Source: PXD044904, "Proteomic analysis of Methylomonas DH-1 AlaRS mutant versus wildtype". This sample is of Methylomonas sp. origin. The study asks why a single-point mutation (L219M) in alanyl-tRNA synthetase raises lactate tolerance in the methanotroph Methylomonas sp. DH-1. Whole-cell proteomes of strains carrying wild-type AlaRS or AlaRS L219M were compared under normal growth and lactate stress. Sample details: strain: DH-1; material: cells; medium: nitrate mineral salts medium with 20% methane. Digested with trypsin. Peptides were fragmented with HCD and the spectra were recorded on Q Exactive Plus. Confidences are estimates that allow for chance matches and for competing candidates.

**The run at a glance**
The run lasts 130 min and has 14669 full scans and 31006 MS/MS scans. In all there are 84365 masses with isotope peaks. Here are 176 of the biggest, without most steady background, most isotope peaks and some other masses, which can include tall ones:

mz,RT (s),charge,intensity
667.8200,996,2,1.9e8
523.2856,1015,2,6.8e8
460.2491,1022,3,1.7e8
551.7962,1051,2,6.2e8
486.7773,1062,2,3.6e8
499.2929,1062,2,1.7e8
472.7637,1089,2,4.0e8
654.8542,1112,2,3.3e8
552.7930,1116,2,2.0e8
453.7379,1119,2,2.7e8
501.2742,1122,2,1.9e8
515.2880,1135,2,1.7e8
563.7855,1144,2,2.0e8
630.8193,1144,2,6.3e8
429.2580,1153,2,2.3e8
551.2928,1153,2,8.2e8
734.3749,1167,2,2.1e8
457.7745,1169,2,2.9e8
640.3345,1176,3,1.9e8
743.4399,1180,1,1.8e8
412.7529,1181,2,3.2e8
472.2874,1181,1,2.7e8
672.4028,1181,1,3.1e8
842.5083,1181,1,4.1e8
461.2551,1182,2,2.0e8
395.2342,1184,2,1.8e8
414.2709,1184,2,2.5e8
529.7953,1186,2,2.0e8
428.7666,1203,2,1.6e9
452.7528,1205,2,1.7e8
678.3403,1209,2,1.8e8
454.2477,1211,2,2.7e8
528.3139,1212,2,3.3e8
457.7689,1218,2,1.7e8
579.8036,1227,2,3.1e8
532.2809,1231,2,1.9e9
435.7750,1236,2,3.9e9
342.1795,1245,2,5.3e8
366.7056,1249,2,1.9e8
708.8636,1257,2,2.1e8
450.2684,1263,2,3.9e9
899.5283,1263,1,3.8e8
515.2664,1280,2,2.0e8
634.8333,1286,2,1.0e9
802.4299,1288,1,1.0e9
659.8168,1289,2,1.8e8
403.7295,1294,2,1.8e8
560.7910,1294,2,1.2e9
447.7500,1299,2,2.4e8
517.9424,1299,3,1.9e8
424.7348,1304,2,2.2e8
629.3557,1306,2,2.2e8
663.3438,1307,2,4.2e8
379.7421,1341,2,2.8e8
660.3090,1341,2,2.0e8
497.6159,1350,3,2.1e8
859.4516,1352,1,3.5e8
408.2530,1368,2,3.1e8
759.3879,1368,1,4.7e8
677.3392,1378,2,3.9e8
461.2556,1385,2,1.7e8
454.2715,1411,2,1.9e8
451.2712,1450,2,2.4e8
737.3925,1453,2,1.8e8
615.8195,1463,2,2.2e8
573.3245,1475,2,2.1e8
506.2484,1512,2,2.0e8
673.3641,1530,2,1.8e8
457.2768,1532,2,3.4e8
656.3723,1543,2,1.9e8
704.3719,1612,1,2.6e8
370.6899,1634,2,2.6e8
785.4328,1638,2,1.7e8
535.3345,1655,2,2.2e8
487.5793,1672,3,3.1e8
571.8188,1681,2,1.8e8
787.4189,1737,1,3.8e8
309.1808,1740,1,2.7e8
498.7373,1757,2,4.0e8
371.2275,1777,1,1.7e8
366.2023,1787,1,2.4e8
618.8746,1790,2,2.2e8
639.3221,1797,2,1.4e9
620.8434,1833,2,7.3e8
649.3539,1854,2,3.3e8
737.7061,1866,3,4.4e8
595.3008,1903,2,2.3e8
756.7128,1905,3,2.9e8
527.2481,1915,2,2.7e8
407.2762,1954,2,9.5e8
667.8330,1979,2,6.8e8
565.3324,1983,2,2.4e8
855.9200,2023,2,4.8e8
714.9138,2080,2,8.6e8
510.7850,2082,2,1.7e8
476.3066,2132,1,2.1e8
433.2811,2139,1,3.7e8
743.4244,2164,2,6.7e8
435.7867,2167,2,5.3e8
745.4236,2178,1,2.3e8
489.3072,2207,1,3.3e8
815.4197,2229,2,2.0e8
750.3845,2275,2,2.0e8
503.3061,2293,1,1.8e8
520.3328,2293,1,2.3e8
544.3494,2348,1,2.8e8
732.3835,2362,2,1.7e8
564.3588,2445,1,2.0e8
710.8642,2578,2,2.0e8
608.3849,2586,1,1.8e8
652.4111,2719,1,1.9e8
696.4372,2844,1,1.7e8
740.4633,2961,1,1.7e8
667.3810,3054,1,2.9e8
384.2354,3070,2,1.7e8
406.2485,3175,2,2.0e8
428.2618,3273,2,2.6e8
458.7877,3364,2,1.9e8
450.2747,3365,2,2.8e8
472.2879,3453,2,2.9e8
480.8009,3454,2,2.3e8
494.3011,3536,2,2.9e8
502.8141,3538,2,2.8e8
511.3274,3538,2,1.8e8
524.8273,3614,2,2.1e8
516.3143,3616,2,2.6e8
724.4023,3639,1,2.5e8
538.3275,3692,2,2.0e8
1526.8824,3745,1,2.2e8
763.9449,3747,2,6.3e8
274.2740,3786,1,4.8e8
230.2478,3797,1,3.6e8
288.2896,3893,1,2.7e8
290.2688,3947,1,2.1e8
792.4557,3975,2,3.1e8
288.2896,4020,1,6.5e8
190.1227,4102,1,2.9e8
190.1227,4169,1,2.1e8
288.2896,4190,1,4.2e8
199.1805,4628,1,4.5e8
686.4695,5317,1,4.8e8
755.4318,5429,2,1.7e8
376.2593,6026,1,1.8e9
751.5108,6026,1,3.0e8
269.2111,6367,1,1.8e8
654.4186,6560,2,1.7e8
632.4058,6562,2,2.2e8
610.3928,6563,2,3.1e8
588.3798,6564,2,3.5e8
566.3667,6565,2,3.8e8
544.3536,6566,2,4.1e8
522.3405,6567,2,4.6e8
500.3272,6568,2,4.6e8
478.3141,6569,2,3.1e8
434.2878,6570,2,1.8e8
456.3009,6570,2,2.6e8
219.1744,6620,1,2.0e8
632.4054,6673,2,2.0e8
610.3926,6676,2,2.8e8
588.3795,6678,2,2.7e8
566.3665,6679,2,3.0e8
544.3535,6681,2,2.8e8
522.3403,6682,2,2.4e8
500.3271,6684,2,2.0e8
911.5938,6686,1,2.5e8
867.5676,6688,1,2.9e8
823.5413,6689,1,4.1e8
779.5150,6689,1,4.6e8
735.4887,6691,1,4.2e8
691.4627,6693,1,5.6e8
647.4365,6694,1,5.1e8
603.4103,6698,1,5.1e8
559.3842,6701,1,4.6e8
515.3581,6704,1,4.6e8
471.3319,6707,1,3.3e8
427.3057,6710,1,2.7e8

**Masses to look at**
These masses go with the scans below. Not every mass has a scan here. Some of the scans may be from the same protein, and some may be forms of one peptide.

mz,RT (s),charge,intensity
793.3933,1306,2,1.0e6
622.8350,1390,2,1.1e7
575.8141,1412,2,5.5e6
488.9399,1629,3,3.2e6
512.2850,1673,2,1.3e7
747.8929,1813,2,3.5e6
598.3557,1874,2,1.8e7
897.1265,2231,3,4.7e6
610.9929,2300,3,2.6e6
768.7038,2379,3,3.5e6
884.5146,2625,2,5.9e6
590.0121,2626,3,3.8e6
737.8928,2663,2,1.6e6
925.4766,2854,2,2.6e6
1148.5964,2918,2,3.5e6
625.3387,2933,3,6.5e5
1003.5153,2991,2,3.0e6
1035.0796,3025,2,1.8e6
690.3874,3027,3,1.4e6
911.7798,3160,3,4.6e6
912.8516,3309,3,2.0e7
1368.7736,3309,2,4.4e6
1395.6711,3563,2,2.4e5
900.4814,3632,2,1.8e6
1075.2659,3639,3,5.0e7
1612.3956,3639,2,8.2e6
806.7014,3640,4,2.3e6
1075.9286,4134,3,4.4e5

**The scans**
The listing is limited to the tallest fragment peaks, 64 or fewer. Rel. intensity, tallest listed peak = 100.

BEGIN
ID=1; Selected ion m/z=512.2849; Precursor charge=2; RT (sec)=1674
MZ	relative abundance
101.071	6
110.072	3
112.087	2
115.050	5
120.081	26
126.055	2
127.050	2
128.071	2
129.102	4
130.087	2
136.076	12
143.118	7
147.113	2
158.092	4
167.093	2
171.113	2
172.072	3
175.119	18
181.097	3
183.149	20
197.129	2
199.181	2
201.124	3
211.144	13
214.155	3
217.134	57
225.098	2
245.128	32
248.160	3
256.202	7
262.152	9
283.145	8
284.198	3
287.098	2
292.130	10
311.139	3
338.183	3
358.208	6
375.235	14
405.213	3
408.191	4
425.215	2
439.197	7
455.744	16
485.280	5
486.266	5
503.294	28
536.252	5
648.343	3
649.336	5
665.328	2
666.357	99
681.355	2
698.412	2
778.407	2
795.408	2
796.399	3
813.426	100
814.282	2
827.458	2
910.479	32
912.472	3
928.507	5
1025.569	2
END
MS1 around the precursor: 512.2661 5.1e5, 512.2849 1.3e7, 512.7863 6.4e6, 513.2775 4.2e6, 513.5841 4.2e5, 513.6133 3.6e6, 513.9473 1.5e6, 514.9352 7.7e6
Fragment annotation: {"813.426": "y6", "666.357": "y5", "910.479": "y7", "245.128": "y2-NH3", "503.294": "y4", "120.081": "immonium F", "183.149": "a2", "175.119": "y1", "455.744": "y7²⁺", "375.235": "y3", "211.144": "b2", "136.076": "immonium Y", "292.130": "YQ internal", "262.152": "y2", "283.145": "FY-CO internal", "439.197": "FYQ internal", "101.071": "immonium Q", "358.208": "b3", "649.336": "b5", "486.266": "y4-NH3", "485.280": "y4-H2O", "536.252": "PFYQ internal", "408.191": "PFY internal", "158.092": "y1-NH3", "201.124": "IS internal", "311.139": "FY internal", "648.343": "y5-H2O", "796.399": "y6-NH3", "405.213": "YQI internal", "795.408": "y6-H2O", "112.087": "immonium R-NH3"}
Plausible peptides:
- LPFYQISR, probability 99%
From: Uncharacterized protein (A1507_09135, A0A177NMB2, Methylomonas koyamae)

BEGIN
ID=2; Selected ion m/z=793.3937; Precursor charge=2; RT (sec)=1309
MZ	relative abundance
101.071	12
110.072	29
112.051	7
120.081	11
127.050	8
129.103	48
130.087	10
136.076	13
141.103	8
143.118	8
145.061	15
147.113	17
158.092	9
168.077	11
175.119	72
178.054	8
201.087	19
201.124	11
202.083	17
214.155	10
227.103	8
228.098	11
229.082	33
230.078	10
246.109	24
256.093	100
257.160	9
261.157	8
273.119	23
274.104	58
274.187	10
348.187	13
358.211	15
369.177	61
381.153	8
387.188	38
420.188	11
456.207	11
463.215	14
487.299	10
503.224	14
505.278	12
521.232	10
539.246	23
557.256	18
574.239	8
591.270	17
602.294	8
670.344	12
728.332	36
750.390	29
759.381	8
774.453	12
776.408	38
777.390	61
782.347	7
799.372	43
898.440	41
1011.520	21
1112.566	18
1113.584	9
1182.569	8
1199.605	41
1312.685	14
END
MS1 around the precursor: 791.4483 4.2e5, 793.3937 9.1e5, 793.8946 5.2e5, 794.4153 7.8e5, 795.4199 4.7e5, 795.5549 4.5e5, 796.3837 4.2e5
Fragment annotation: {"256.093": "b2-H2O", "369.177": "b3-H2O", "274.104": "b2", "129.103": "y1-H2O", "799.372": "y7", "898.440": "y8", "1199.605": "y11", "387.188": "b3", "728.332": "y6", "110.072": "immonium H", "246.109": "a2", "1011.520": "y9", "557.256": "b5-H2O", "1112.566": "y10", "591.270": "y5", "202.083": "SN internal", "147.113": "y1", "145.061": "a1", "463.215": "y4", "1312.685": "y12", "348.187": "y3", "101.071": "immonium Q", "670.344": "b6-H2O", "201.124": "LS internal", "456.207": "b4-H2O", "130.087": "y1-NH3", "261.157": "y2", "381.153": "HQD internal", "1182.569": "y11-NH3", "782.347": "y7-NH3"}
Plausible peptides:
- (+57.02)-DTLSTIVAHQDSNK, probability 70%
From: Uncharacterized protein (A1507_09135, A0A177NMB2, Methylomonas koyamae), if the peptide is right

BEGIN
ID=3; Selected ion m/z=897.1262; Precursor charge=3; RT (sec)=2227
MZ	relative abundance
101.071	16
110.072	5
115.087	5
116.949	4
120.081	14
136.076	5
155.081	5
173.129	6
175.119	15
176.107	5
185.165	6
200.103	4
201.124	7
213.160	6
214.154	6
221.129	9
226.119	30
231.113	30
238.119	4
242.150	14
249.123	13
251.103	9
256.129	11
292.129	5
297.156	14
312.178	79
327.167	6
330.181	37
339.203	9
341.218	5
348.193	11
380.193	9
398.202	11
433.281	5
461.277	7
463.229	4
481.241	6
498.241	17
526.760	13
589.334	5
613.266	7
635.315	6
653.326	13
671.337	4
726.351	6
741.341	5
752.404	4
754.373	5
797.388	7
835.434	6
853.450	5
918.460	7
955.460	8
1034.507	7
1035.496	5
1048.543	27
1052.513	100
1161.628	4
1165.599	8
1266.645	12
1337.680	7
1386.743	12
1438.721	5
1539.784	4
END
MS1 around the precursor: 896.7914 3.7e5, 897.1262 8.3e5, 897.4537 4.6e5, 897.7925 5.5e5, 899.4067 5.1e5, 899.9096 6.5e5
Fragment annotation: {"1052.513": "y10", "312.178": "y2", "330.181": "b3-H2O", "226.119": "PQ internal", "231.113": "b2-H2O", "498.241": "y4", "101.071": "immonium Q", "175.119": "y1", "120.081": "immonium F", "242.150": "LQ internal", "297.156": "PQA internal", "526.760": "y10²⁺", "249.123": "b2", "1266.645": "y12", "348.193": "b3", "256.129": "PGT internal", "398.202": "TPQA internal", "221.129": "a2", "955.460": "y9", "1165.599": "y11", "461.277": "b4", "613.266": "y5", "918.460": "y18²⁺", "1034.507": "y10-H2O", "1337.680": "y13", "201.124": "TV internal", "797.388": "y7", "726.351": "y6", "327.167": "TPQ internal", "173.129": "TV-CO internal", "213.160": "VL internal", "835.434": "b7-H2O", "185.165": "VL-CO internal", "214.154": "LQ-CO internal", "1035.496": "y10-NH3", "589.334": "b5", "110.072": "immonium H", "136.076": "immonium Y", "853.450": "b7", "341.218": "VLQ internal", "433.281": "a4", "1438.721": "y14", "155.081": "PG internal", "292.129": "QY internal", "238.119": "PGT-H2O internal", "752.404": "b6", "200.103": "QA internal", "1539.784": "y15"}
Plausible peptides:
- FTVLQYTPQATTATLPGTALDADHR picked at isotope +1, probability 99%
From: Uncharacterized protein (A1507_09135, A0A177NMB2, Methylomonas koyamae)

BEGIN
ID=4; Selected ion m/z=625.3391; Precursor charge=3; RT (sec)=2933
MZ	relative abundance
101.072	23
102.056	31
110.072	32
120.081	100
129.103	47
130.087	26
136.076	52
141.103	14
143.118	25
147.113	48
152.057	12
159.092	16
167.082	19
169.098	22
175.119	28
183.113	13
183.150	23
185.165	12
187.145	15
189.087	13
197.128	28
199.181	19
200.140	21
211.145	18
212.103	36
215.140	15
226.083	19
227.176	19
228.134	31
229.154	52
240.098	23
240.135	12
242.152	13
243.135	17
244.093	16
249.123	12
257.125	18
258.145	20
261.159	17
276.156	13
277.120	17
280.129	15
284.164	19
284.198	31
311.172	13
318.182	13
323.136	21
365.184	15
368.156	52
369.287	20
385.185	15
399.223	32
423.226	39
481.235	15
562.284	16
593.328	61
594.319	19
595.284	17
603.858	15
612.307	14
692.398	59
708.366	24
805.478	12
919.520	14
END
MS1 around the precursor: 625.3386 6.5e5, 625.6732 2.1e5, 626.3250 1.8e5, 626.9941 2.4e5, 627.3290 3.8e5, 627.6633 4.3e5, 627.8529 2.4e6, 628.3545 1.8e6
Fragment annotation: {"120.081": "immonium F", "593.328": "y5", "692.398": "y6", "368.156": "b3-NH3", "147.113": "y1", "129.103": "y1-H2O", "423.226": "y3", "102.056": "immonium E", "130.087": "y1-NH3", "708.366": "b6-NH3", "101.072": "immonium Q", "240.098": "b2-NH3", "258.145": "y2-H2O", "257.125": "b2", "595.284": "b5-NH3", "385.185": "b3", "481.235": "b4-NH3", "919.520": "y8", "612.307": "b5", "276.156": "y2", "318.182": "GLF internal", "805.478": "y7"}
Plausible peptides:
- (+57.02)-QAQLNLTENLVGLFEK, probability 50%
From: Uncharacterized protein (A1507_09135, A0A177NMB2, Methylomonas koyamae), if the peptide is right

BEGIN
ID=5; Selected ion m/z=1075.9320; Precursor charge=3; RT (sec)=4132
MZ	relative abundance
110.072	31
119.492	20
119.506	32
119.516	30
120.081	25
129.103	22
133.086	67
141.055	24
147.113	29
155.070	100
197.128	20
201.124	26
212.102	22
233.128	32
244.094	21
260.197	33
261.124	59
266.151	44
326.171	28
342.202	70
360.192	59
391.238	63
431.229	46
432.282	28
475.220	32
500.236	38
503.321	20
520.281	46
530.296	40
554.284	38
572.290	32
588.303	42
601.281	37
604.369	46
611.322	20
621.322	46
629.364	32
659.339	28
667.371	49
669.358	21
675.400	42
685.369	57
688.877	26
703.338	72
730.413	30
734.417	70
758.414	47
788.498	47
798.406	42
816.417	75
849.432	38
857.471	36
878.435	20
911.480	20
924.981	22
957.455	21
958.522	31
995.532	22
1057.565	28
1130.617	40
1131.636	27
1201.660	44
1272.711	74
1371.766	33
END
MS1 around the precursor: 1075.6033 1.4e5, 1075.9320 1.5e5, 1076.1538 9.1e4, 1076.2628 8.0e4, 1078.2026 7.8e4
Fragment annotation: {"1272.711": "y13", "734.417": "y15-NH3²⁺", "360.192": "PYV internal", "788.498": "y8", "758.414": "b7", "431.229": "PYVA internal", "604.369": "y6", "1201.660": "y12", "588.303": "b5", "675.400": "y7", "530.296": "PYVAV internal", "500.236": "PTSVD internal", "857.471": "b8", "260.197": "y2", "1371.766": "y14", "629.364": "PYVAVV internal", "958.522": "b9", "730.413": "a7", "147.113": "y1", "432.282": "y4", "659.339": "b6", "326.171": "b3", "201.124": "a2", "129.103": "y1-H2O", "503.321": "y5"}
Plausible peptides:
- N(+0.98)LPYVAVVTPTSVDPVSLVAADQVIATATALK picked at isotope +1, probability 90%
From: Large ribosomal subunit protein uL4 (rplD, A0A177N287, Methylomonas koyamae)

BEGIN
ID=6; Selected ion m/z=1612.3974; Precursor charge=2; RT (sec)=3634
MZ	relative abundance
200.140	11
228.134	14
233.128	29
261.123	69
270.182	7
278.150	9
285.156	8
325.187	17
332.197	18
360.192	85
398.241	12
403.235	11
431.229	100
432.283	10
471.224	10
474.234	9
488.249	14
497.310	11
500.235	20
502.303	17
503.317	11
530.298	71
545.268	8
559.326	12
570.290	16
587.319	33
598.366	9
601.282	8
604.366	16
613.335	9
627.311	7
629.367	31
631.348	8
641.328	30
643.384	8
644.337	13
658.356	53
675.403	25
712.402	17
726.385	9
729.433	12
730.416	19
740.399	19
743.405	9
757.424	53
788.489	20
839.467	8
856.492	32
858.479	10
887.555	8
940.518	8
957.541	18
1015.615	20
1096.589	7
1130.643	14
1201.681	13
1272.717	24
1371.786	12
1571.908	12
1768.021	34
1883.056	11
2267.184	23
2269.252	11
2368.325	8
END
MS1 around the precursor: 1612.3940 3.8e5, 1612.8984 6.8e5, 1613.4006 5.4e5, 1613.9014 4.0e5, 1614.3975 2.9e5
Fragment annotation: {"431.229": "PYVA internal", "360.192": "PYV internal", "530.298": "PYVAV internal", "261.123": "PY internal", "658.356": "b6", "757.424": "b7", "1768.021": "y18", "587.319": "b5", "856.492": "b8", "629.367": "PYVAVV internal", "641.328": "b6-NH3", "233.128": "PY-CO internal", "675.403": "y7", "1272.717": "y13", "500.235": "PTSVD internal", "1015.615": "y10", "788.489": "y8", "740.399": "b7-NH3", "957.541": "b9", "325.187": "b3", "570.290": "b5-NH3", "604.366": "y6", "488.249": "b4", "1130.643": "y11", "228.134": "b2", "1201.681": "y12", "1371.786": "y14", "559.326": "a5", "1571.908": "y16", "729.433": "a7", "503.317": "y5", "1883.056": "y19", "200.140": "a2", "471.224": "b4-NH3", "432.283": "y4", "887.555": "y9", "940.518": "b9-NH3", "839.467": "b8-NH3", "270.182": "VAV internal"}
Plausible peptides:
- NLPYVAVVTPTSVDPVSLVAADQVIATATALK, probability 99%
From: Large ribosomal subunit protein uL4 (rplD, A0A177N287, Methylomonas koyamae)

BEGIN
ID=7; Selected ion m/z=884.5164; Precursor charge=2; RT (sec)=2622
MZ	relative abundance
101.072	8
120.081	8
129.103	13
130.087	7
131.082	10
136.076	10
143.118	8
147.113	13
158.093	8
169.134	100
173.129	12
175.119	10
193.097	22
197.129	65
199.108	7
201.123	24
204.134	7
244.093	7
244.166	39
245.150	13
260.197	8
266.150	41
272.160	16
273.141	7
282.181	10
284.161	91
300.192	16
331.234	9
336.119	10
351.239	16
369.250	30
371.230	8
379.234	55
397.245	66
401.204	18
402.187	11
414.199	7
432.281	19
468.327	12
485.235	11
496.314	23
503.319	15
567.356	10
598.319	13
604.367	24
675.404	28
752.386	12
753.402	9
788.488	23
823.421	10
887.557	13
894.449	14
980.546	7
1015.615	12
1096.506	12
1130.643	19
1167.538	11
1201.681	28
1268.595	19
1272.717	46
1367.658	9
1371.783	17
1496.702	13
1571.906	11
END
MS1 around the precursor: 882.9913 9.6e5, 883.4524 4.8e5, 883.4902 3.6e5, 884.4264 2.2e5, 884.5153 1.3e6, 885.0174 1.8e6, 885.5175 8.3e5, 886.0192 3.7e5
Relative to scan 6, the neutral mass is about 1455.76 Da lighter. The peaks in common include scan 6's y8, y9, y10, y11, y12, y13, y14 and y16.
Fragment annotation: {"169.134": "a2", "284.161": "b3", "397.245": "b4", "197.129": "b2", "379.234": "b4-H2O", "1272.717": "y13", "266.150": "b3-H2O", "369.250": "a4", "675.404": "y7", "1201.681": "y12", "604.367": "y6", "201.123": "SL internal", "788.488": "y8", "496.314": "b5", "432.281": "y4", "1130.643": "y11", "1371.783": "y14", "300.192": "VSL internal", "503.319": "y5", "147.113": "y1", "887.557": "y9", "129.103": "y1-H2O", "173.129": "SL-CO internal", "1015.615": "y10", "1571.906": "y16", "282.181": "VSL-H2O internal", "567.356": "b6", "331.234": "y3", "260.197": "y2", "371.230": "SLVA internal", "101.072": "immonium Q", "414.199": "ADQV internal", "130.087": "y1-NH3", "244.093": "DQ internal", "980.546": "b10"}
Plausible peptides:
- PVSLVAADQVIATATALK, probability 99%
From: Large ribosomal subunit protein uL4 (rplD, A0A177N287, Methylomonas koyamae)

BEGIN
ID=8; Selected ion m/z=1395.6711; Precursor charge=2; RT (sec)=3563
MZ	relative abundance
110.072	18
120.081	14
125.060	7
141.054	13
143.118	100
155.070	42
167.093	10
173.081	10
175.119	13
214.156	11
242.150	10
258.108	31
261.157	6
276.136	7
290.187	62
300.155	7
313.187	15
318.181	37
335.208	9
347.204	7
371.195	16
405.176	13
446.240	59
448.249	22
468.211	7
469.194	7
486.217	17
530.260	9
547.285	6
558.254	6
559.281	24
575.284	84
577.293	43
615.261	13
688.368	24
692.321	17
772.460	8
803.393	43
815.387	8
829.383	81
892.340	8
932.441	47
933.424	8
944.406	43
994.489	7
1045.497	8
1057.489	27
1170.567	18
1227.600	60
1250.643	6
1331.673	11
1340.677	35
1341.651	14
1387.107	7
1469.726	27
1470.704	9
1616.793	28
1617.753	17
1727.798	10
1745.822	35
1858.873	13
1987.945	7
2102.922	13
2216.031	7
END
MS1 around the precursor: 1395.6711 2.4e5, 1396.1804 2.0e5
Fragment annotation: {"143.118": "a1", "575.284": "b4", "829.383": "y7", "290.187": "a2", "1227.600": "y11", "446.240": "b3", "932.441": "b7", "944.406": "y8", "577.293": "y5", "803.393": "b6", "318.181": "b2", "1745.822": "y15", "1340.677": "y12", "258.108": "QE internal", "1616.793": "y14", "1469.726": "y13", "1057.489": "y9", "559.281": "y5-H2O", "688.368": "b5", "448.249": "y4", "110.072": "immonium H", "1170.567": "y10", "486.217": "QELD internal", "692.321": "y6", "371.195": "QEL internal", "120.081": "immonium F", "175.119": "y1", "405.176": "FQE internal", "1727.798": "y15-H2O", "994.489": "y17²⁺", "347.204": "y3", "1987.945": "y17", "300.155": "ELG internal", "276.136": "FQ internal", "547.285": "a4", "558.254": "b4-NH3"}
Plausible peptides:
- (+57.02)-IFQELDEIEFELGLIDHDETTAR, probability 75%
From: Uncharacterized protein (A1507_09135, A0A177NMB2, Methylomonas koyamae), if the peptide is right

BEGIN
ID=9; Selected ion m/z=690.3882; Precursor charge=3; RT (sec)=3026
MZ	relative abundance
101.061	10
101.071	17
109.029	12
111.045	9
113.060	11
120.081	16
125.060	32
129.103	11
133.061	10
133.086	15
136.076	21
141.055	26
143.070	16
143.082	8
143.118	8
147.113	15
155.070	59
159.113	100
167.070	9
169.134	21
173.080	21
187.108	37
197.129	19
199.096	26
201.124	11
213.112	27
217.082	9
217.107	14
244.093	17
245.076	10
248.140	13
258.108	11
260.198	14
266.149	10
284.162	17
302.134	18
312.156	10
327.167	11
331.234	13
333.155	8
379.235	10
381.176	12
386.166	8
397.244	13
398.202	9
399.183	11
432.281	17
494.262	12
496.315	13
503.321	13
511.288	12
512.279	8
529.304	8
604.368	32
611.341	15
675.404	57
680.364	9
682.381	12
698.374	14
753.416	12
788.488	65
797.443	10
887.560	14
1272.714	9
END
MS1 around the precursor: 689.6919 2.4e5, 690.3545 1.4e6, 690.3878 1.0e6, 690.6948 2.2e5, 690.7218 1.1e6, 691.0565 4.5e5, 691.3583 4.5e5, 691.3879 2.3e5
Relative to scan 7, the neutral mass is about 301.12 Da heavier. Shared peaks include scan 7's y3, y4, y5, y6, y7, y8, y9 and y13. Moved by the same mass: that scan's b4 to 698.374 (b7 here), b5 to 797.443 (b8 here).
Fragment annotation: {"159.113": "a2", "788.488": "y8", "675.404": "y7", "187.108": "b2", "604.368": "y6", "169.134": "PV-CO internal", "197.129": "PV internal", "302.134": "b3", "244.093": "DQ internal", "284.162": "PVS internal", "432.281": "y4", "101.071": "immonium Q", "147.113": "y1", "698.374": "b7", "887.560": "y9", "260.198": "y2", "503.321": "y5", "397.244": "PVSL internal", "496.315": "PVSLV internal", "331.234": "y3", "381.176": "b4-H2O", "258.108": "AAD internal", "129.103": "y1-H2O", "399.183": "b4", "201.124": "SL internal", "797.443": "b8", "312.156": "VDP internal", "266.149": "PVS-H2O internal", "680.364": "b7-H2O", "1272.714": "y13", "386.166": "AADQ internal", "143.082": "AA internal"}
Plausible peptides:
- SVDPVSLVAADQVIATATALK, probability 99%
From: Large ribosomal subunit protein uL4 (rplD, A0A177N287, Methylomonas koyamae)

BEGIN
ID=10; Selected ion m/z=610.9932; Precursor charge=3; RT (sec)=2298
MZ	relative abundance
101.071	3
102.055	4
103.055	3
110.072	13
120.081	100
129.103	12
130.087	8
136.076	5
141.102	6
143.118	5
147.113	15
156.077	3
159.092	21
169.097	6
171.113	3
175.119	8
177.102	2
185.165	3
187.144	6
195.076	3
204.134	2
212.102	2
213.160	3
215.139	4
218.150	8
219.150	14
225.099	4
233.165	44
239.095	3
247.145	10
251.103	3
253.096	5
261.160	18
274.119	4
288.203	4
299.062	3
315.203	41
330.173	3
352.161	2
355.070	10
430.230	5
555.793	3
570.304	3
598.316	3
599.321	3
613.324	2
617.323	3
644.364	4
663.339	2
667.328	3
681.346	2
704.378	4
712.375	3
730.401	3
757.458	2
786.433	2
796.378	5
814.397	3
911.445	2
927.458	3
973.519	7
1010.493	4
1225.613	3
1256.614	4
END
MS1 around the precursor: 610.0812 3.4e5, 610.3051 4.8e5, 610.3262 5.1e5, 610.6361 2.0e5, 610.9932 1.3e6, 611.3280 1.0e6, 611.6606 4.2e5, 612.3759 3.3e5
Fragment annotation: {"120.081": "immonium F", "233.165": "a2", "315.203": "y3", "261.160": "b2", "147.113": "y1", "219.150": "FV-CO internal", "110.072": "immonium H", "129.103": "y1-H2O", "247.145": "FV internal", "130.087": "y1-NH3", "218.150": "y2", "973.519": "y9", "169.097": "PA internal", "187.144": "IT-CO internal", "141.102": "PA-CO internal", "430.230": "y4", "644.364": "y6", "215.139": "IT internal", "102.055": "immonium E", "225.099": "HS internal", "555.793": "y10²⁺", "712.375": "y13²⁺", "1225.613": "y11", "352.161": "VDH internal"}
Plausible peptides:
- FLFVVDHSEITIDPAK, probability 99%
From: Uncharacterized protein (A1507_09135, A0A177NMB2, Methylomonas koyamae)

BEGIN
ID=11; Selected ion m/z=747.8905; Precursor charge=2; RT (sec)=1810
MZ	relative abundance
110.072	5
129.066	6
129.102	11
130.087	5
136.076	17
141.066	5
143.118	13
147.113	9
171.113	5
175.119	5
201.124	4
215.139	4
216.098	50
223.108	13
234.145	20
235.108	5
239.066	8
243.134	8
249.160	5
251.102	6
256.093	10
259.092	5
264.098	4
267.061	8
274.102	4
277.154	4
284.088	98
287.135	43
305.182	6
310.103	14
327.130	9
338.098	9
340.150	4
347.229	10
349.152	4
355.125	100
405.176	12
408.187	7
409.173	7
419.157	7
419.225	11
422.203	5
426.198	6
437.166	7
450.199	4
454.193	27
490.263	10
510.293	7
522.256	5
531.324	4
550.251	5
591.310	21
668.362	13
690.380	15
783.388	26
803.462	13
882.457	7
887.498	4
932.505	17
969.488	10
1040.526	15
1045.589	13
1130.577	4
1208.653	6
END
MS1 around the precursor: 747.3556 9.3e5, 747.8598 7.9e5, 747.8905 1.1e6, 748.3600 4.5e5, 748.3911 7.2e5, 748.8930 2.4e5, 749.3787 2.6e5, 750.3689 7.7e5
Fragment annotation: {"216.098": "b2", "287.135": "b3", "591.310": "y6", "136.076": "immonium Y", "932.505": "y9", "690.380": "y7", "1045.589": "y10", "803.462": "y8", "129.102": "y1-H2O", "419.225": "y4", "490.263": "y5", "147.113": "y1", "305.182": "y3", "1208.653": "y11", "422.203": "a4", "130.087": "y1-NH3", "450.199": "b4", "201.124": "y2-NH3", "349.152": "NAY internal"}
Plausible peptides:
- TNAYLELVTANSAK, probability 99%
From: Uncharacterized protein (A1507_09135, A0A177NMB2, Methylomonas koyamae)

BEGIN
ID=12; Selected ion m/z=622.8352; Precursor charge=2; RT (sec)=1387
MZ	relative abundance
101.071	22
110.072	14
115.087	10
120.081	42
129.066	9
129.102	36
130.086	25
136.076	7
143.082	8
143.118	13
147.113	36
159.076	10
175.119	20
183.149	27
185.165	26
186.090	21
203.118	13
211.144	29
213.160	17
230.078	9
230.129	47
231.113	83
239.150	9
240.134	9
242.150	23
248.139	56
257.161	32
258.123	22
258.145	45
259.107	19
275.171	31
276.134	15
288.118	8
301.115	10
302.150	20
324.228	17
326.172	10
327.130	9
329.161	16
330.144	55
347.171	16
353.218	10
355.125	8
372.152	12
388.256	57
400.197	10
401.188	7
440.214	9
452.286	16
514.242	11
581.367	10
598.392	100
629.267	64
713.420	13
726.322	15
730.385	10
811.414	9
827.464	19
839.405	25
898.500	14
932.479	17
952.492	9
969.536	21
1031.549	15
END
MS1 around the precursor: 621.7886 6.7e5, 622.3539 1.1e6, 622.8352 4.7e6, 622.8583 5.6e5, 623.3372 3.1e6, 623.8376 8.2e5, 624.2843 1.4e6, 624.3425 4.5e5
Fragment annotation: {"598.392": "y5", "629.267": "b6-H2O", "388.256": "y3", "248.139": "a2", "330.144": "b3-NH3", "258.145": "y2-NH3", "120.081": "immonium F", "129.102": "y1-H2O", "147.113": "y1", "257.161": "y2-H2O", "275.171": "y2", "211.144": "PI internal", "183.149": "PI-CO internal", "130.086": "y1-NH3", "839.405": "b8-H2O", "242.150": "LQ internal", "258.123": "b2-H2O", "101.071": "a1", "969.536": "y9", "827.464": "y7", "259.107": "b2-NH3", "324.228": "PIL internal", "329.161": "b3-H2O", "452.286": "PILQ internal", "347.171": "b3", "276.134": "b2", "726.322": "b7-H2O", "898.500": "y8", "713.420": "y6", "372.152": "AAND internal", "514.242": "b5-H2O", "115.087": "AA-CO internal", "581.367": "y5-NH3", "301.115": "AND internal", "326.172": "DPI internal", "400.197": "b4-H2O", "440.214": "NDPI internal", "952.492": "b9-H2O", "230.078": "ND internal", "327.130": "NDP internal", "143.082": "AA internal"}
Plausible peptides:
- QFAANDPILQK, probability 99%
From: Uncharacterized protein (A1507_09135, A0A177NMB2, Methylomonas koyamae)

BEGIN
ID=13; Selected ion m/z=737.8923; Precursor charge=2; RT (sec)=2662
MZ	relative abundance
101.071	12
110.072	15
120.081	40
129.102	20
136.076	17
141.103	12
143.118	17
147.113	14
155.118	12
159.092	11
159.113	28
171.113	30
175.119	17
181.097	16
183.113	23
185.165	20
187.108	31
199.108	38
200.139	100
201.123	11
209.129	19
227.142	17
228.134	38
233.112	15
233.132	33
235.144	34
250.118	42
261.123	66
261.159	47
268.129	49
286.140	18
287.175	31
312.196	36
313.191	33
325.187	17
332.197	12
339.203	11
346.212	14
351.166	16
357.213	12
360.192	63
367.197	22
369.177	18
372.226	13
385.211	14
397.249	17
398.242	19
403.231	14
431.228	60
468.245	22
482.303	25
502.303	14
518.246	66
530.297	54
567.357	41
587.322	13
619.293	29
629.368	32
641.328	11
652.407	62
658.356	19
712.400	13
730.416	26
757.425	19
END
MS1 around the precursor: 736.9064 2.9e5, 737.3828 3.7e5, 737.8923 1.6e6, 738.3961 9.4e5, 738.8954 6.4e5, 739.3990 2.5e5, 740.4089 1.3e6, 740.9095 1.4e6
Compared with scan 6, the neutral mass is about 1749.01 Da lighter. Shared peaks include that scan's b2, b3, b5, b6 and b7.
Fragment annotation: {"200.139": "a2", "518.246": "y5", "228.134": "b2", "619.293": "y6", "757.425": "b7", "658.356": "b6", "136.076": "immonium Y", "325.187": "b3", "233.112": "y2", "587.322": "b5", "641.328": "b6-NH3"}
Plausible peptides:
- NLPYVAVVTPTSVD, probability 90%
- NIPYVAVVTPTSVD, probability 10%
I/L variants: identical fragment masses.
From: Large ribosomal subunit protein uL4 (rplD, A0A177N287, Methylomonas koyamae)

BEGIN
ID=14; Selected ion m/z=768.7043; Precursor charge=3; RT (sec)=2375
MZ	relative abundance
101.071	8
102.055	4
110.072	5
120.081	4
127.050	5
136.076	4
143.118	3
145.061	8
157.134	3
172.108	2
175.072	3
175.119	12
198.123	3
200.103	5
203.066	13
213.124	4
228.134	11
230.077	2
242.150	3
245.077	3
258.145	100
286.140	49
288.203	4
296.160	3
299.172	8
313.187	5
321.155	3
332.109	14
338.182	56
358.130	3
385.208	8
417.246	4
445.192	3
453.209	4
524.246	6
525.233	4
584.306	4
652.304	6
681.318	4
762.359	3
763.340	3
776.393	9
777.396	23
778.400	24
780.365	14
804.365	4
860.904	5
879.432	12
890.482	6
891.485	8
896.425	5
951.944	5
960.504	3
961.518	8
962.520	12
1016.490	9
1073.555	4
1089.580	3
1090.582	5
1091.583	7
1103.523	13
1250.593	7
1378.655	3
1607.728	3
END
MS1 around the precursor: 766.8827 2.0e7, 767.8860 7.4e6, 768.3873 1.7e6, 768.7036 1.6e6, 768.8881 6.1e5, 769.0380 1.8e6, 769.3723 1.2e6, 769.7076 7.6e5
Fragment annotation: {"258.145": "a2", "338.182": "y2", "286.140": "b2", "780.365": "y6", "1103.523": "y9", "175.119": "y1", "879.432": "y7", "228.134": "VQ internal", "1016.490": "y8", "101.071": "immonium Q", "299.172": "VQA internal", "385.208": "b3", "145.061": "a1", "1250.593": "y10", "652.304": "y5", "524.246": "y4", "313.187": "QAL internal", "951.944": "y16-NH3²⁺", "896.425": "y15²⁺", "200.103": "QA internal", "860.904": "y14²⁺", "110.072": "immonium H", "804.365": "y13²⁺", "584.306": "b5", "681.318": "y11-NH3²⁺", "120.081": "immonium F", "136.076": "immonium Y", "453.209": "y3", "1607.728": "y13", "763.340": "y6-NH3", "762.359": "y6-H2O", "1378.655": "y11", "321.155": "y2-NH3", "172.108": "QA-CO internal", "230.077": "ND internal"}
Plausible peptides:
- (+57.02)-DLVQALNDQFSHVQQADYR, probability 65%
- D(+57.02)LVQALNDQFSHVQQADYR, probability 5%
The peaks do not settle the modification site.
From: Uncharacterized protein (A1507_09135, A0A177NMB2, Methylomonas koyamae), if the peptide is right

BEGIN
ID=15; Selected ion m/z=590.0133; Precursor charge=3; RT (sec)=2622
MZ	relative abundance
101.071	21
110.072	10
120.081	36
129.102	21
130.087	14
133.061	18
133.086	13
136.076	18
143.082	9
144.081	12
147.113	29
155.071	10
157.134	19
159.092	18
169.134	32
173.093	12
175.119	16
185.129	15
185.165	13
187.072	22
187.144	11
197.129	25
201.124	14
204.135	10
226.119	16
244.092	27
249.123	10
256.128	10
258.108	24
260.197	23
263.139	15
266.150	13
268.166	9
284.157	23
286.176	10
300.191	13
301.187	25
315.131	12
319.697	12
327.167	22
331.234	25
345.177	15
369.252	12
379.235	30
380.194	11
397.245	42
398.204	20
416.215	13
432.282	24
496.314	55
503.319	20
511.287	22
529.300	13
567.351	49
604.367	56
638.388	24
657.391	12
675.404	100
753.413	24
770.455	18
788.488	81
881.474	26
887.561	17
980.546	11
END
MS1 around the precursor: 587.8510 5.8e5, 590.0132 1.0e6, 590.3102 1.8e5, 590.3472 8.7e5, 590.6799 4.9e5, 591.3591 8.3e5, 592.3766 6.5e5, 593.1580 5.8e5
The same neutral mass as scan 7, in a different charge state and at about the same time. Shared peaks include scan 7's y2, y3, y4, y5, y6, y7, y8 and y9.
Fragment annotation: {"675.404": "y7", "788.488": "y8", "604.367": "y6", "496.314": "b5", "567.351": "b6", "397.245": "b4", "169.134": "a2", "379.235": "b4-H2O", "147.113": "y1", "244.092": "DQ internal", "881.474": "b9", "197.129": "b2", "331.234": "y3", "258.108": "AAD internal", "638.388": "b7", "432.282": "y4", "753.413": "b8", "260.197": "y2", "187.072": "AD internal", "129.102": "y1-H2O", "101.071": "immonium Q", "503.319": "y5", "157.134": "IA-CO internal", "887.561": "y9", "185.129": "IA internal", "345.177": "ATAT internal", "130.087": "y1-NH3", "201.124": "SL internal", "266.150": "b3-H2O", "300.191": "VSL internal", "173.093": "AT internal", "369.252": "a4", "657.391": "y7-H2O", "315.131": "ADQ internal", "980.546": "b10", "286.176": "IAT internal", "268.166": "IAT-H2O internal", "143.082": "AA internal"}
Plausible peptides:
- PVSLVAADQVIATATALK, probability 99%
From: Large ribosomal subunit protein uL4 (rplD, A0A177N287, Methylomonas koyamae)

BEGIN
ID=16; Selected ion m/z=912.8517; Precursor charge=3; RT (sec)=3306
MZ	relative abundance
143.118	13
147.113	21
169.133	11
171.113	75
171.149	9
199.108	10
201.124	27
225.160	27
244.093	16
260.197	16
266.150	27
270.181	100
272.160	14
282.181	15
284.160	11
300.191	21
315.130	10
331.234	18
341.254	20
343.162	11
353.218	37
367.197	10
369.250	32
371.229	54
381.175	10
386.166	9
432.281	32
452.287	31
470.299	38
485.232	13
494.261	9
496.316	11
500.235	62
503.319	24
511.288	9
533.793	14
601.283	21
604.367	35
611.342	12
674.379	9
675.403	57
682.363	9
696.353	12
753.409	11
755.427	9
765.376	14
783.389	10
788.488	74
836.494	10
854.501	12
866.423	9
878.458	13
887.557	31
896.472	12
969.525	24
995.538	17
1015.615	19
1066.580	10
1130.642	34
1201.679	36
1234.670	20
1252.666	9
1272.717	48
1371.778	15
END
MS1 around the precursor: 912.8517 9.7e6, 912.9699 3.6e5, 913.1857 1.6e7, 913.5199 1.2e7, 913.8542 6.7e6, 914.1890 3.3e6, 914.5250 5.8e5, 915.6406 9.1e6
Relative to scan 6, this peptide measures about 487.25 Da lighter. Recurring here: that scan's y7, y8, y9, y10, y11, y12, y13 and y14. Moved by the same mass: scan 6's b6 to 171.113 (b2 here), b7 to 270.181 (b3 here), b8 to 369.250 (b4 here), b9 to 470.299 (b5 here).
Fragment annotation: {"270.181": "b3", "171.113": "b2", "788.488": "y8", "500.235": "PTSVD internal", "675.403": "y7", "371.229": "AVVT internal", "1272.717": "y13", "470.299": "b5", "1201.679": "y12", "604.367": "y6", "1130.642": "y11", "369.250": "b4", "432.281": "y4", "452.287": "b5-H2O", "887.557": "y9", "201.124": "VT internal", "266.150": "PVS-H2O internal", "969.525": "b10", "503.319": "y5", "300.191": "VVT internal", "147.113": "y1", "341.254": "a4", "1234.670": "b13-H2O", "1015.615": "y10", "331.234": "y3", "260.197": "y2", "244.093": "DQ internal", "282.181": "VVT-H2O internal", "1371.778": "y14", "143.118": "a2", "854.501": "b9", "284.160": "PVS internal", "343.162": "DQV internal", "496.316": "PVSLV internal", "836.494": "b9-H2O", "199.108": "TP internal", "315.130": "ADQ internal", "1066.580": "b11", "386.166": "AADQ internal", "755.427": "b8"}
Plausible peptides:
- VAVVTPTSVDPVSLVAADQVIATATALK, probability 99%
From: Large ribosomal subunit protein uL4 (rplD, A0A177N287, Methylomonas koyamae)

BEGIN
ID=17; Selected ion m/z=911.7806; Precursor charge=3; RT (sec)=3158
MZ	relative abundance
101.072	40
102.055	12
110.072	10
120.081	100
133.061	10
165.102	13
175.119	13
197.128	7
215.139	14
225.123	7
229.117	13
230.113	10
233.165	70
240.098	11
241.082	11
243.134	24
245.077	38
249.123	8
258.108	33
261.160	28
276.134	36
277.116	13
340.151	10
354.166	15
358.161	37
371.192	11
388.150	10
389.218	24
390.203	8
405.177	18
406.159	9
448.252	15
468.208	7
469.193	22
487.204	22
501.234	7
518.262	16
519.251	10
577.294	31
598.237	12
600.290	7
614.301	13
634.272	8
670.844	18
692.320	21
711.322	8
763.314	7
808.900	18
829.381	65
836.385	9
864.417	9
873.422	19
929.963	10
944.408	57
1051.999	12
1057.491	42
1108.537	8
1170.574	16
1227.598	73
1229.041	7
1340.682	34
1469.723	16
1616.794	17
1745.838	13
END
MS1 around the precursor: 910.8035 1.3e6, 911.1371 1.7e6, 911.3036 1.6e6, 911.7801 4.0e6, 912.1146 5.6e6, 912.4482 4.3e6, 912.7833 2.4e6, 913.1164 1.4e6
Fragment annotation: {"120.081": "immonium F", "1227.598": "y11", "233.165": "a2", "829.381": "y7", "944.408": "y8", "1057.491": "y9", "101.072": "immonium Q", "245.077": "DE internal", "358.161": "ELD internal", "276.134": "FQ internal", "1340.682": "y12", "258.108": "QE internal", "577.294": "y5", "261.160": "b2", "389.218": "b3", "243.134": "EL internal", "487.204": "ELDE internal", "692.320": "y6", "873.422": "y15²⁺", "670.844": "y12²⁺", "405.177": "FQE internal", "808.900": "y14²⁺", "1616.794": "y14", "1469.723": "y13", "1170.574": "y10", "518.262": "b4", "448.252": "y4", "215.139": "EL-CO internal", "614.301": "y11²⁺", "175.119": "y1", "229.117": "LD internal", "165.102": "y3-H2O²⁺", "1745.838": "y15", "1051.999": "y18²⁺", "102.055": "immonium E", "371.192": "QEL internal", "240.098": "QE-H2O internal", "388.150": "EFE-H2O internal", "230.113": "QE-CO internal", "110.072": "immonium H", "929.963": "y16²⁺", "340.151": "ELD-H2O internal", "406.159": "EFE internal", "864.417": "y15-H2O²⁺", "1108.537": "y19²⁺", "390.203": "IEF internal", "501.234": "b4-NH3", "225.123": "EL-H2O internal"}
Plausible peptides:
- IFQELDEIEFELGLIDHDETTAR, probability 99%
From: Uncharacterized protein (A1507_09135, A0A177NMB2, Methylomonas koyamae)

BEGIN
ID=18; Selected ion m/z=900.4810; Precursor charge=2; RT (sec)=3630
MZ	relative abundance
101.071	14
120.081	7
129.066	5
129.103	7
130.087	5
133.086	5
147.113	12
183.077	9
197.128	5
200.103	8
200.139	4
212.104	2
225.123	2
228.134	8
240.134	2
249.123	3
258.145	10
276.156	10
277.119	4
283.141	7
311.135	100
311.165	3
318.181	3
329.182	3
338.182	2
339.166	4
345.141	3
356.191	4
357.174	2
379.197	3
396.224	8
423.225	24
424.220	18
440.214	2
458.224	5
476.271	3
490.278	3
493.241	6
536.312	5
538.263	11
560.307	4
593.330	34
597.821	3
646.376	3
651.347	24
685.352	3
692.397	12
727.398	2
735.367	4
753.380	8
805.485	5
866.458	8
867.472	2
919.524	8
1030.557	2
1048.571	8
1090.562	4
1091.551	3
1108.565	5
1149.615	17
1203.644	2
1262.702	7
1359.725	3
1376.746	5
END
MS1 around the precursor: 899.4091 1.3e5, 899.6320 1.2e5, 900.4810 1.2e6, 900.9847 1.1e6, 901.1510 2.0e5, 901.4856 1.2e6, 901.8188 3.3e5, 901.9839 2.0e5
Fragment annotation: {"311.135": "b3", "593.330": "y5", "423.225": "y3", "651.347": "b6", "424.220": "b4", "1149.615": "y10", "101.071": "immonium Q", "692.397": "y6", "147.113": "y1", "538.263": "b5", "276.156": "y2", "258.145": "y2-H2O", "183.077": "b2", "228.134": "LN internal", "919.524": "y8", "396.224": "a4", "200.103": "AQ internal", "1048.571": "y9", "120.081": "immonium F", "1262.702": "y11", "129.103": "y1-H2O", "283.141": "a3", "1376.746": "y12", "130.087": "y1-NH3", "805.485": "y7", "536.312": "y4", "1108.565": "b10", "458.224": "NLTE internal", "277.119": "FE internal", "356.191": "QLN internal", "200.139": "LN-CO internal", "1090.562": "b10-H2O", "735.367": "b7-NH3", "329.182": "NLT internal", "249.123": "FE-CO internal", "345.141": "TEN internal", "318.181": "GLF internal", "1359.725": "b13-H2O", "1030.557": "y9-H2O"}
Plausible peptides:
- (-17.03)-QAQLNLTENLVGLFEK, probability 99%
From: Uncharacterized protein (A1507_09135, A0A177NMB2, Methylomonas koyamae)

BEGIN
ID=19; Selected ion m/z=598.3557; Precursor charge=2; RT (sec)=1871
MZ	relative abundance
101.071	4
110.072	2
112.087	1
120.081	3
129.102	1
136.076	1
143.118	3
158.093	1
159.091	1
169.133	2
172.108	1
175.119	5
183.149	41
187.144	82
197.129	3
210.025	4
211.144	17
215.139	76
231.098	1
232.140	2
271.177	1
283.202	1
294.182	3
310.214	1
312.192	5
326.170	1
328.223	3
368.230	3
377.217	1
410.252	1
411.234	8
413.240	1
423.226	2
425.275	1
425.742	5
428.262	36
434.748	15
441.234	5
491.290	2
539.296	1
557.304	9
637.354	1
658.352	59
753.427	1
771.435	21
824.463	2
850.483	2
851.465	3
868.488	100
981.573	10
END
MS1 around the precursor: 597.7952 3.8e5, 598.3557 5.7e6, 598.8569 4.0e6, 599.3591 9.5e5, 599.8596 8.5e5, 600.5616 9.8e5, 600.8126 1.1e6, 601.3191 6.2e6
Fragment annotation: {"868.488": "y8", "187.144": "a2", "215.139": "b2", "658.352": "y6", "183.149": "LP-CO internal", "428.262": "y4", "771.435": "y7", "211.144": "LP internal", "434.748": "y8²⁺", "981.573": "y9", "557.304": "y5", "411.234": "y4-NH3", "312.192": "PIT internal", "175.119": "y1", "441.234": "PITE internal", "425.742": "y8-H2O²⁺", "851.465": "y8-NH3", "328.223": "b3", "294.182": "PIT-H2O internal", "197.129": "b2-H2O", "232.140": "y2", "850.483": "y8-H2O", "491.290": "y9²⁺", "539.296": "y5-H2O", "158.093": "y1-NH3", "425.275": "b4", "410.252": "y4-H2O", "231.098": "TE internal", "310.214": "b3-H2O", "637.354": "PITEPV internal", "326.170": "EPV internal", "112.087": "immonium R-NH3", "377.217": "y7-H2O²⁺", "753.427": "y7-H2O"}
Plausible peptides:
- TLLPITEPVGR, probability 99%
From: Uncharacterized protein (A1507_09135, A0A177NMB2, Methylomonas koyamae)

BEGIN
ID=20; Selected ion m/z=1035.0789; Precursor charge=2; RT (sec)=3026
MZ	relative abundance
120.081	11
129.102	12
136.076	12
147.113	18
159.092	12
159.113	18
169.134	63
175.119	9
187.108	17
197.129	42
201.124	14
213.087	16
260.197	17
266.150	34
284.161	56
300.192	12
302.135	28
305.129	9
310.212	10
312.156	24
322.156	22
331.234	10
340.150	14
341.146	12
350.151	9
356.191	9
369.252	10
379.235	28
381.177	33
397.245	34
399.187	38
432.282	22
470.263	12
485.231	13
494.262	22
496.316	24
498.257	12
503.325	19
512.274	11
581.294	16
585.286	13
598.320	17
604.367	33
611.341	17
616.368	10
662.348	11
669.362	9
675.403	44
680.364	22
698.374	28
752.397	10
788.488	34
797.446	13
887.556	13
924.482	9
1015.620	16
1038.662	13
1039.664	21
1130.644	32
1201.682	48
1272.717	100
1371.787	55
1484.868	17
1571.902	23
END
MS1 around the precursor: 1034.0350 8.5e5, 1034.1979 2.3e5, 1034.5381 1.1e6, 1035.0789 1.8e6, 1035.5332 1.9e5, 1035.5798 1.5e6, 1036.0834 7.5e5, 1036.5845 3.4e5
Same neutral mass as scan 9, in a different charge state and at about the same time. Recurring here: that scan's y2, y3, y4, y6, y7, y8, y9 and y13.
Fragment annotation: {"1272.717": "y13", "169.134": "PV-CO internal", "284.161": "PVS internal", "1371.787": "y14", "1201.682": "y12", "675.403": "y7", "197.129": "PV internal", "399.187": "b4", "788.488": "y8", "266.150": "PVS-H2O internal", "397.245": "PVSL internal", "381.177": "b4-H2O", "604.367": "y6", "1130.644": "y11", "698.374": "b7", "302.135": "b3", "496.316": "PVSLV internal", "312.156": "VDP internal", "1571.902": "y16", "680.364": "b7-H2O", "432.282": "y4", "147.113": "y1", "159.113": "a2", "260.197": "y2", "187.108": "b2", "1484.868": "y15", "1015.620": "y10", "213.087": "DP internal", "201.124": "SL internal", "797.446": "b8", "585.286": "b6", "887.556": "y9", "129.102": "y1-H2O", "300.192": "VSL internal", "470.263": "a5", "498.257": "b5", "331.234": "y3"}
Plausible peptides:
- SVDPVSLVAADQVIATATALK, probability 99%
From: Large ribosomal subunit protein uL4 (rplD, A0A177N287, Methylomonas koyamae)

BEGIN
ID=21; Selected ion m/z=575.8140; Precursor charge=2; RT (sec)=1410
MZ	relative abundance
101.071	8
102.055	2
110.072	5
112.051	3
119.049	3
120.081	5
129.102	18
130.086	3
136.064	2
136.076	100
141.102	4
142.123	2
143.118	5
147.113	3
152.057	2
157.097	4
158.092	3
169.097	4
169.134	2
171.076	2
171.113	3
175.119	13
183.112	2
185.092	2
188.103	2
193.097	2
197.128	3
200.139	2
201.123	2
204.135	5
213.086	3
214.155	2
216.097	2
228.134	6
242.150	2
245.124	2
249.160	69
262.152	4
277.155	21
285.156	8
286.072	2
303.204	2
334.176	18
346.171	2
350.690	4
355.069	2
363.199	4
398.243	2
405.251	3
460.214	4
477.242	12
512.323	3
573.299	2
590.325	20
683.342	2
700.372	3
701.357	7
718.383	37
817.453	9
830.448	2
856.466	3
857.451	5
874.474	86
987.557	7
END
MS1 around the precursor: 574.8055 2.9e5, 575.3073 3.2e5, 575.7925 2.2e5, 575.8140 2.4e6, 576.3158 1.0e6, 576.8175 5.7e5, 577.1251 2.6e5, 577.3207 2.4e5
Fragment annotation: {"136.076": "immonium Y", "874.474": "y8", "249.160": "a2", "718.383": "y6", "277.155": "b2", "590.325": "y5", "129.102": "GV-CO internal", "334.176": "b3", "175.119": "y1", "477.242": "y4", "817.453": "y7", "101.071": "immonium Q", "285.156": "GVQ internal", "987.557": "y9", "701.357": "y6-NH3", "228.134": "VQ internal", "857.451": "y8-NH3", "143.118": "LG-CO internal", "460.214": "y4-NH3", "363.199": "y3", "350.690": "y6-H2O²⁺", "157.097": "GV internal", "262.152": "y2", "700.372": "y6-H2O", "158.092": "y1-NH3", "856.466": "y8-H2O", "171.113": "LG internal", "200.139": "VQ-CO internal", "573.299": "y5-NH3", "188.103": "NT-CO internal", "245.124": "y2-NH3", "216.097": "NT internal", "398.243": "LGVQ internal", "242.150": "QL internal", "346.171": "y3-NH3", "214.155": "QL-CO internal"}
Plausible peptides:
- YLGVQLNTSR, probability 99%
From: Uncharacterized protein (A1507_09135, A0A177NMB2, Methylomonas koyamae)

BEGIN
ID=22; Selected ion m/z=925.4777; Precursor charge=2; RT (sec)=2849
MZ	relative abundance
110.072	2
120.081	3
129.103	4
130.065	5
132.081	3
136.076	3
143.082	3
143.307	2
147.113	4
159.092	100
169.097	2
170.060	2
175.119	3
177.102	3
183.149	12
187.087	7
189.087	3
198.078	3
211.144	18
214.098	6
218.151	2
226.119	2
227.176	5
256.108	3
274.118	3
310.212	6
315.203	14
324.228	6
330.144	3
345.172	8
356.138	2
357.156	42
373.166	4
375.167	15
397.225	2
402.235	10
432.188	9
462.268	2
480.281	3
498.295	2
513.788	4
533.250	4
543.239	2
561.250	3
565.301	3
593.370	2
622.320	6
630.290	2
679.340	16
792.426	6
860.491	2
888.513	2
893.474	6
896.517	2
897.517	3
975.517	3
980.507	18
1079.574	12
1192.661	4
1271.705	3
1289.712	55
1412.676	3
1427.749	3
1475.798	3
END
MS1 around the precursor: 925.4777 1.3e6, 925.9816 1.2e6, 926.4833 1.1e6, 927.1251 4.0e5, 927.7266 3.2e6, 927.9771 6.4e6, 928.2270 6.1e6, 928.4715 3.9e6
Fragment annotation: {"159.092": "immonium W", "1289.712": "y13", "357.156": "b3-H2O", "211.144": "PI internal", "980.507": "y10", "679.340": "y7", "375.167": "b3", "315.203": "y3", "1079.574": "y11", "183.149": "PI-CO internal", "402.235": "y4", "345.172": "WW-CO internal", "310.212": "PIV internal", "792.426": "y8", "893.474": "y9", "622.320": "y6", "1192.661": "y12", "533.250": "a4", "147.113": "y1", "373.166": "WW internal", "129.103": "y1-H2O", "561.250": "b4", "189.087": "b2", "274.118": "SW internal", "1475.798": "y14", "136.076": "immonium Y", "256.108": "SW-H2O internal", "565.301": "y5", "1271.705": "y13-H2O", "397.225": "WPI internal", "543.239": "b4-H2O", "169.097": "PA internal", "218.151": "y2", "498.295": "PIVST internal"}
Plausible peptides:
- TSWWPIVSTLGGYSPAK, probability 99%
From: Uncharacterized protein (A1507_09135, A0A177NMB2, Methylomonas koyamae)

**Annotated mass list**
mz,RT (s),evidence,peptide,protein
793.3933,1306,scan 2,(+57.02)-DTLSTIVAHQDSNK (uncertain),"Uncharacterized protein (A0A177NMB2), if the peptide is right"
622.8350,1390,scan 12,QFAANDPILQK,Uncharacterized protein (A0A177NMB2)
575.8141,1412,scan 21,YLGVQLNTSR,Uncharacterized protein (A0A177NMB2)
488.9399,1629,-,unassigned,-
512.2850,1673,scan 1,LPFYQISR,Uncharacterized protein (A0A177NMB2)
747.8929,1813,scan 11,TNAYLELVTANSAK,Uncharacterized protein (A0A177NMB2)
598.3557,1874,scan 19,TLLPITEPVGR,Uncharacterized protein (A0A177NMB2)
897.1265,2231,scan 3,FTVLQYTPQATTATLPGTALDADHR picked at isotope +1,Uncharacterized protein (A0A177NMB2)
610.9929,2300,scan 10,FLFVVDHSEITIDPAK,Uncharacterized protein (A0A177NMB2)
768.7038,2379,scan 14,(+57.02)-DLVQALNDQFSHVQQADYR (uncertain),"Uncharacterized protein (A0A177NMB2), if the peptide is right"
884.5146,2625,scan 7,PVSLVAADQVIATATALK,rplD
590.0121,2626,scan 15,PVSLVAADQVIATATALK,rplD
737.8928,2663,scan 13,NLPYVAVVTPTSVD,rplD
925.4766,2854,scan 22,TSWWPIVSTLGGYSPAK,Uncharacterized protein (A0A177NMB2)
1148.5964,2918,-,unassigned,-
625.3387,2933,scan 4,(+57.02)-QAQLNLTENLVGLFEK (only a guess),"Uncharacterized protein (A0A177NMB2), if the peptide is right"
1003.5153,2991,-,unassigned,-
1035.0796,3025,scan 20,SVDPVSLVAADQVIATATALK,rplD
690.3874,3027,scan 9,SVDPVSLVAADQVIATATALK,rplD
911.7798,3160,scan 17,IFQELDEIEFELGLIDHDETTAR,Uncharacterized protein (A0A177NMB2)
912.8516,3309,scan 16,VAVVTPTSVDPVSLVAADQVIATATALK,rplD
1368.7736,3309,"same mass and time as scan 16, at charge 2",VAVVTPTSVDPVSLVAADQVIATATALK,rplD
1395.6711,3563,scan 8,(+57.02)-IFQELDEIEFELGLIDHDETTAR (uncertain),"Uncharacterized protein (A0A177NMB2), if the peptide is right"
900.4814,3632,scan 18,(-17.03)-QAQLNLTENLVGLFEK,Uncharacterized protein (A0A177NMB2)
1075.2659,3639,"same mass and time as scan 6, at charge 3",NLPYVAVVTPTSVDPVSLVAADQVIATATALK,rplD
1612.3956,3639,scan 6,NLPYVAVVTPTSVDPVSLVAADQVIATATALK,rplD
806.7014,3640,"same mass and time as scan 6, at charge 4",NLPYVAVVTPTSVDPVSLVAADQVIATATALK,rplD
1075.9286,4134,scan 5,N(+0.98)LPYVAVVTPTSVDPVSLVAADQVIATATALK picked at isotope +1,rplD

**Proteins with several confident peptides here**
- Scans 1, 3, 10, 11, 12, 17, 18, 19, 21 and 22: 10 peptides of Uncharacterized protein (A1507_09135, A0A177NMB2, Methylomonas koyamae). These scans cover residues 16-26, 30-52, 54-70, 77-86, 89-121, 134-147, 212-227, 374-389 and 396-406 of its 454 residues. Scans 2, 4, 8 and 14 may belong here too.
- Scans 5, 6, 7, 9, 13, 15, 16 and 20: 5 peptides of Large ribosomal subunit protein uL4 (rplD, A0A177N287, Methylomonas koyamae). These scans cover residues 168-199 of its 206 residues.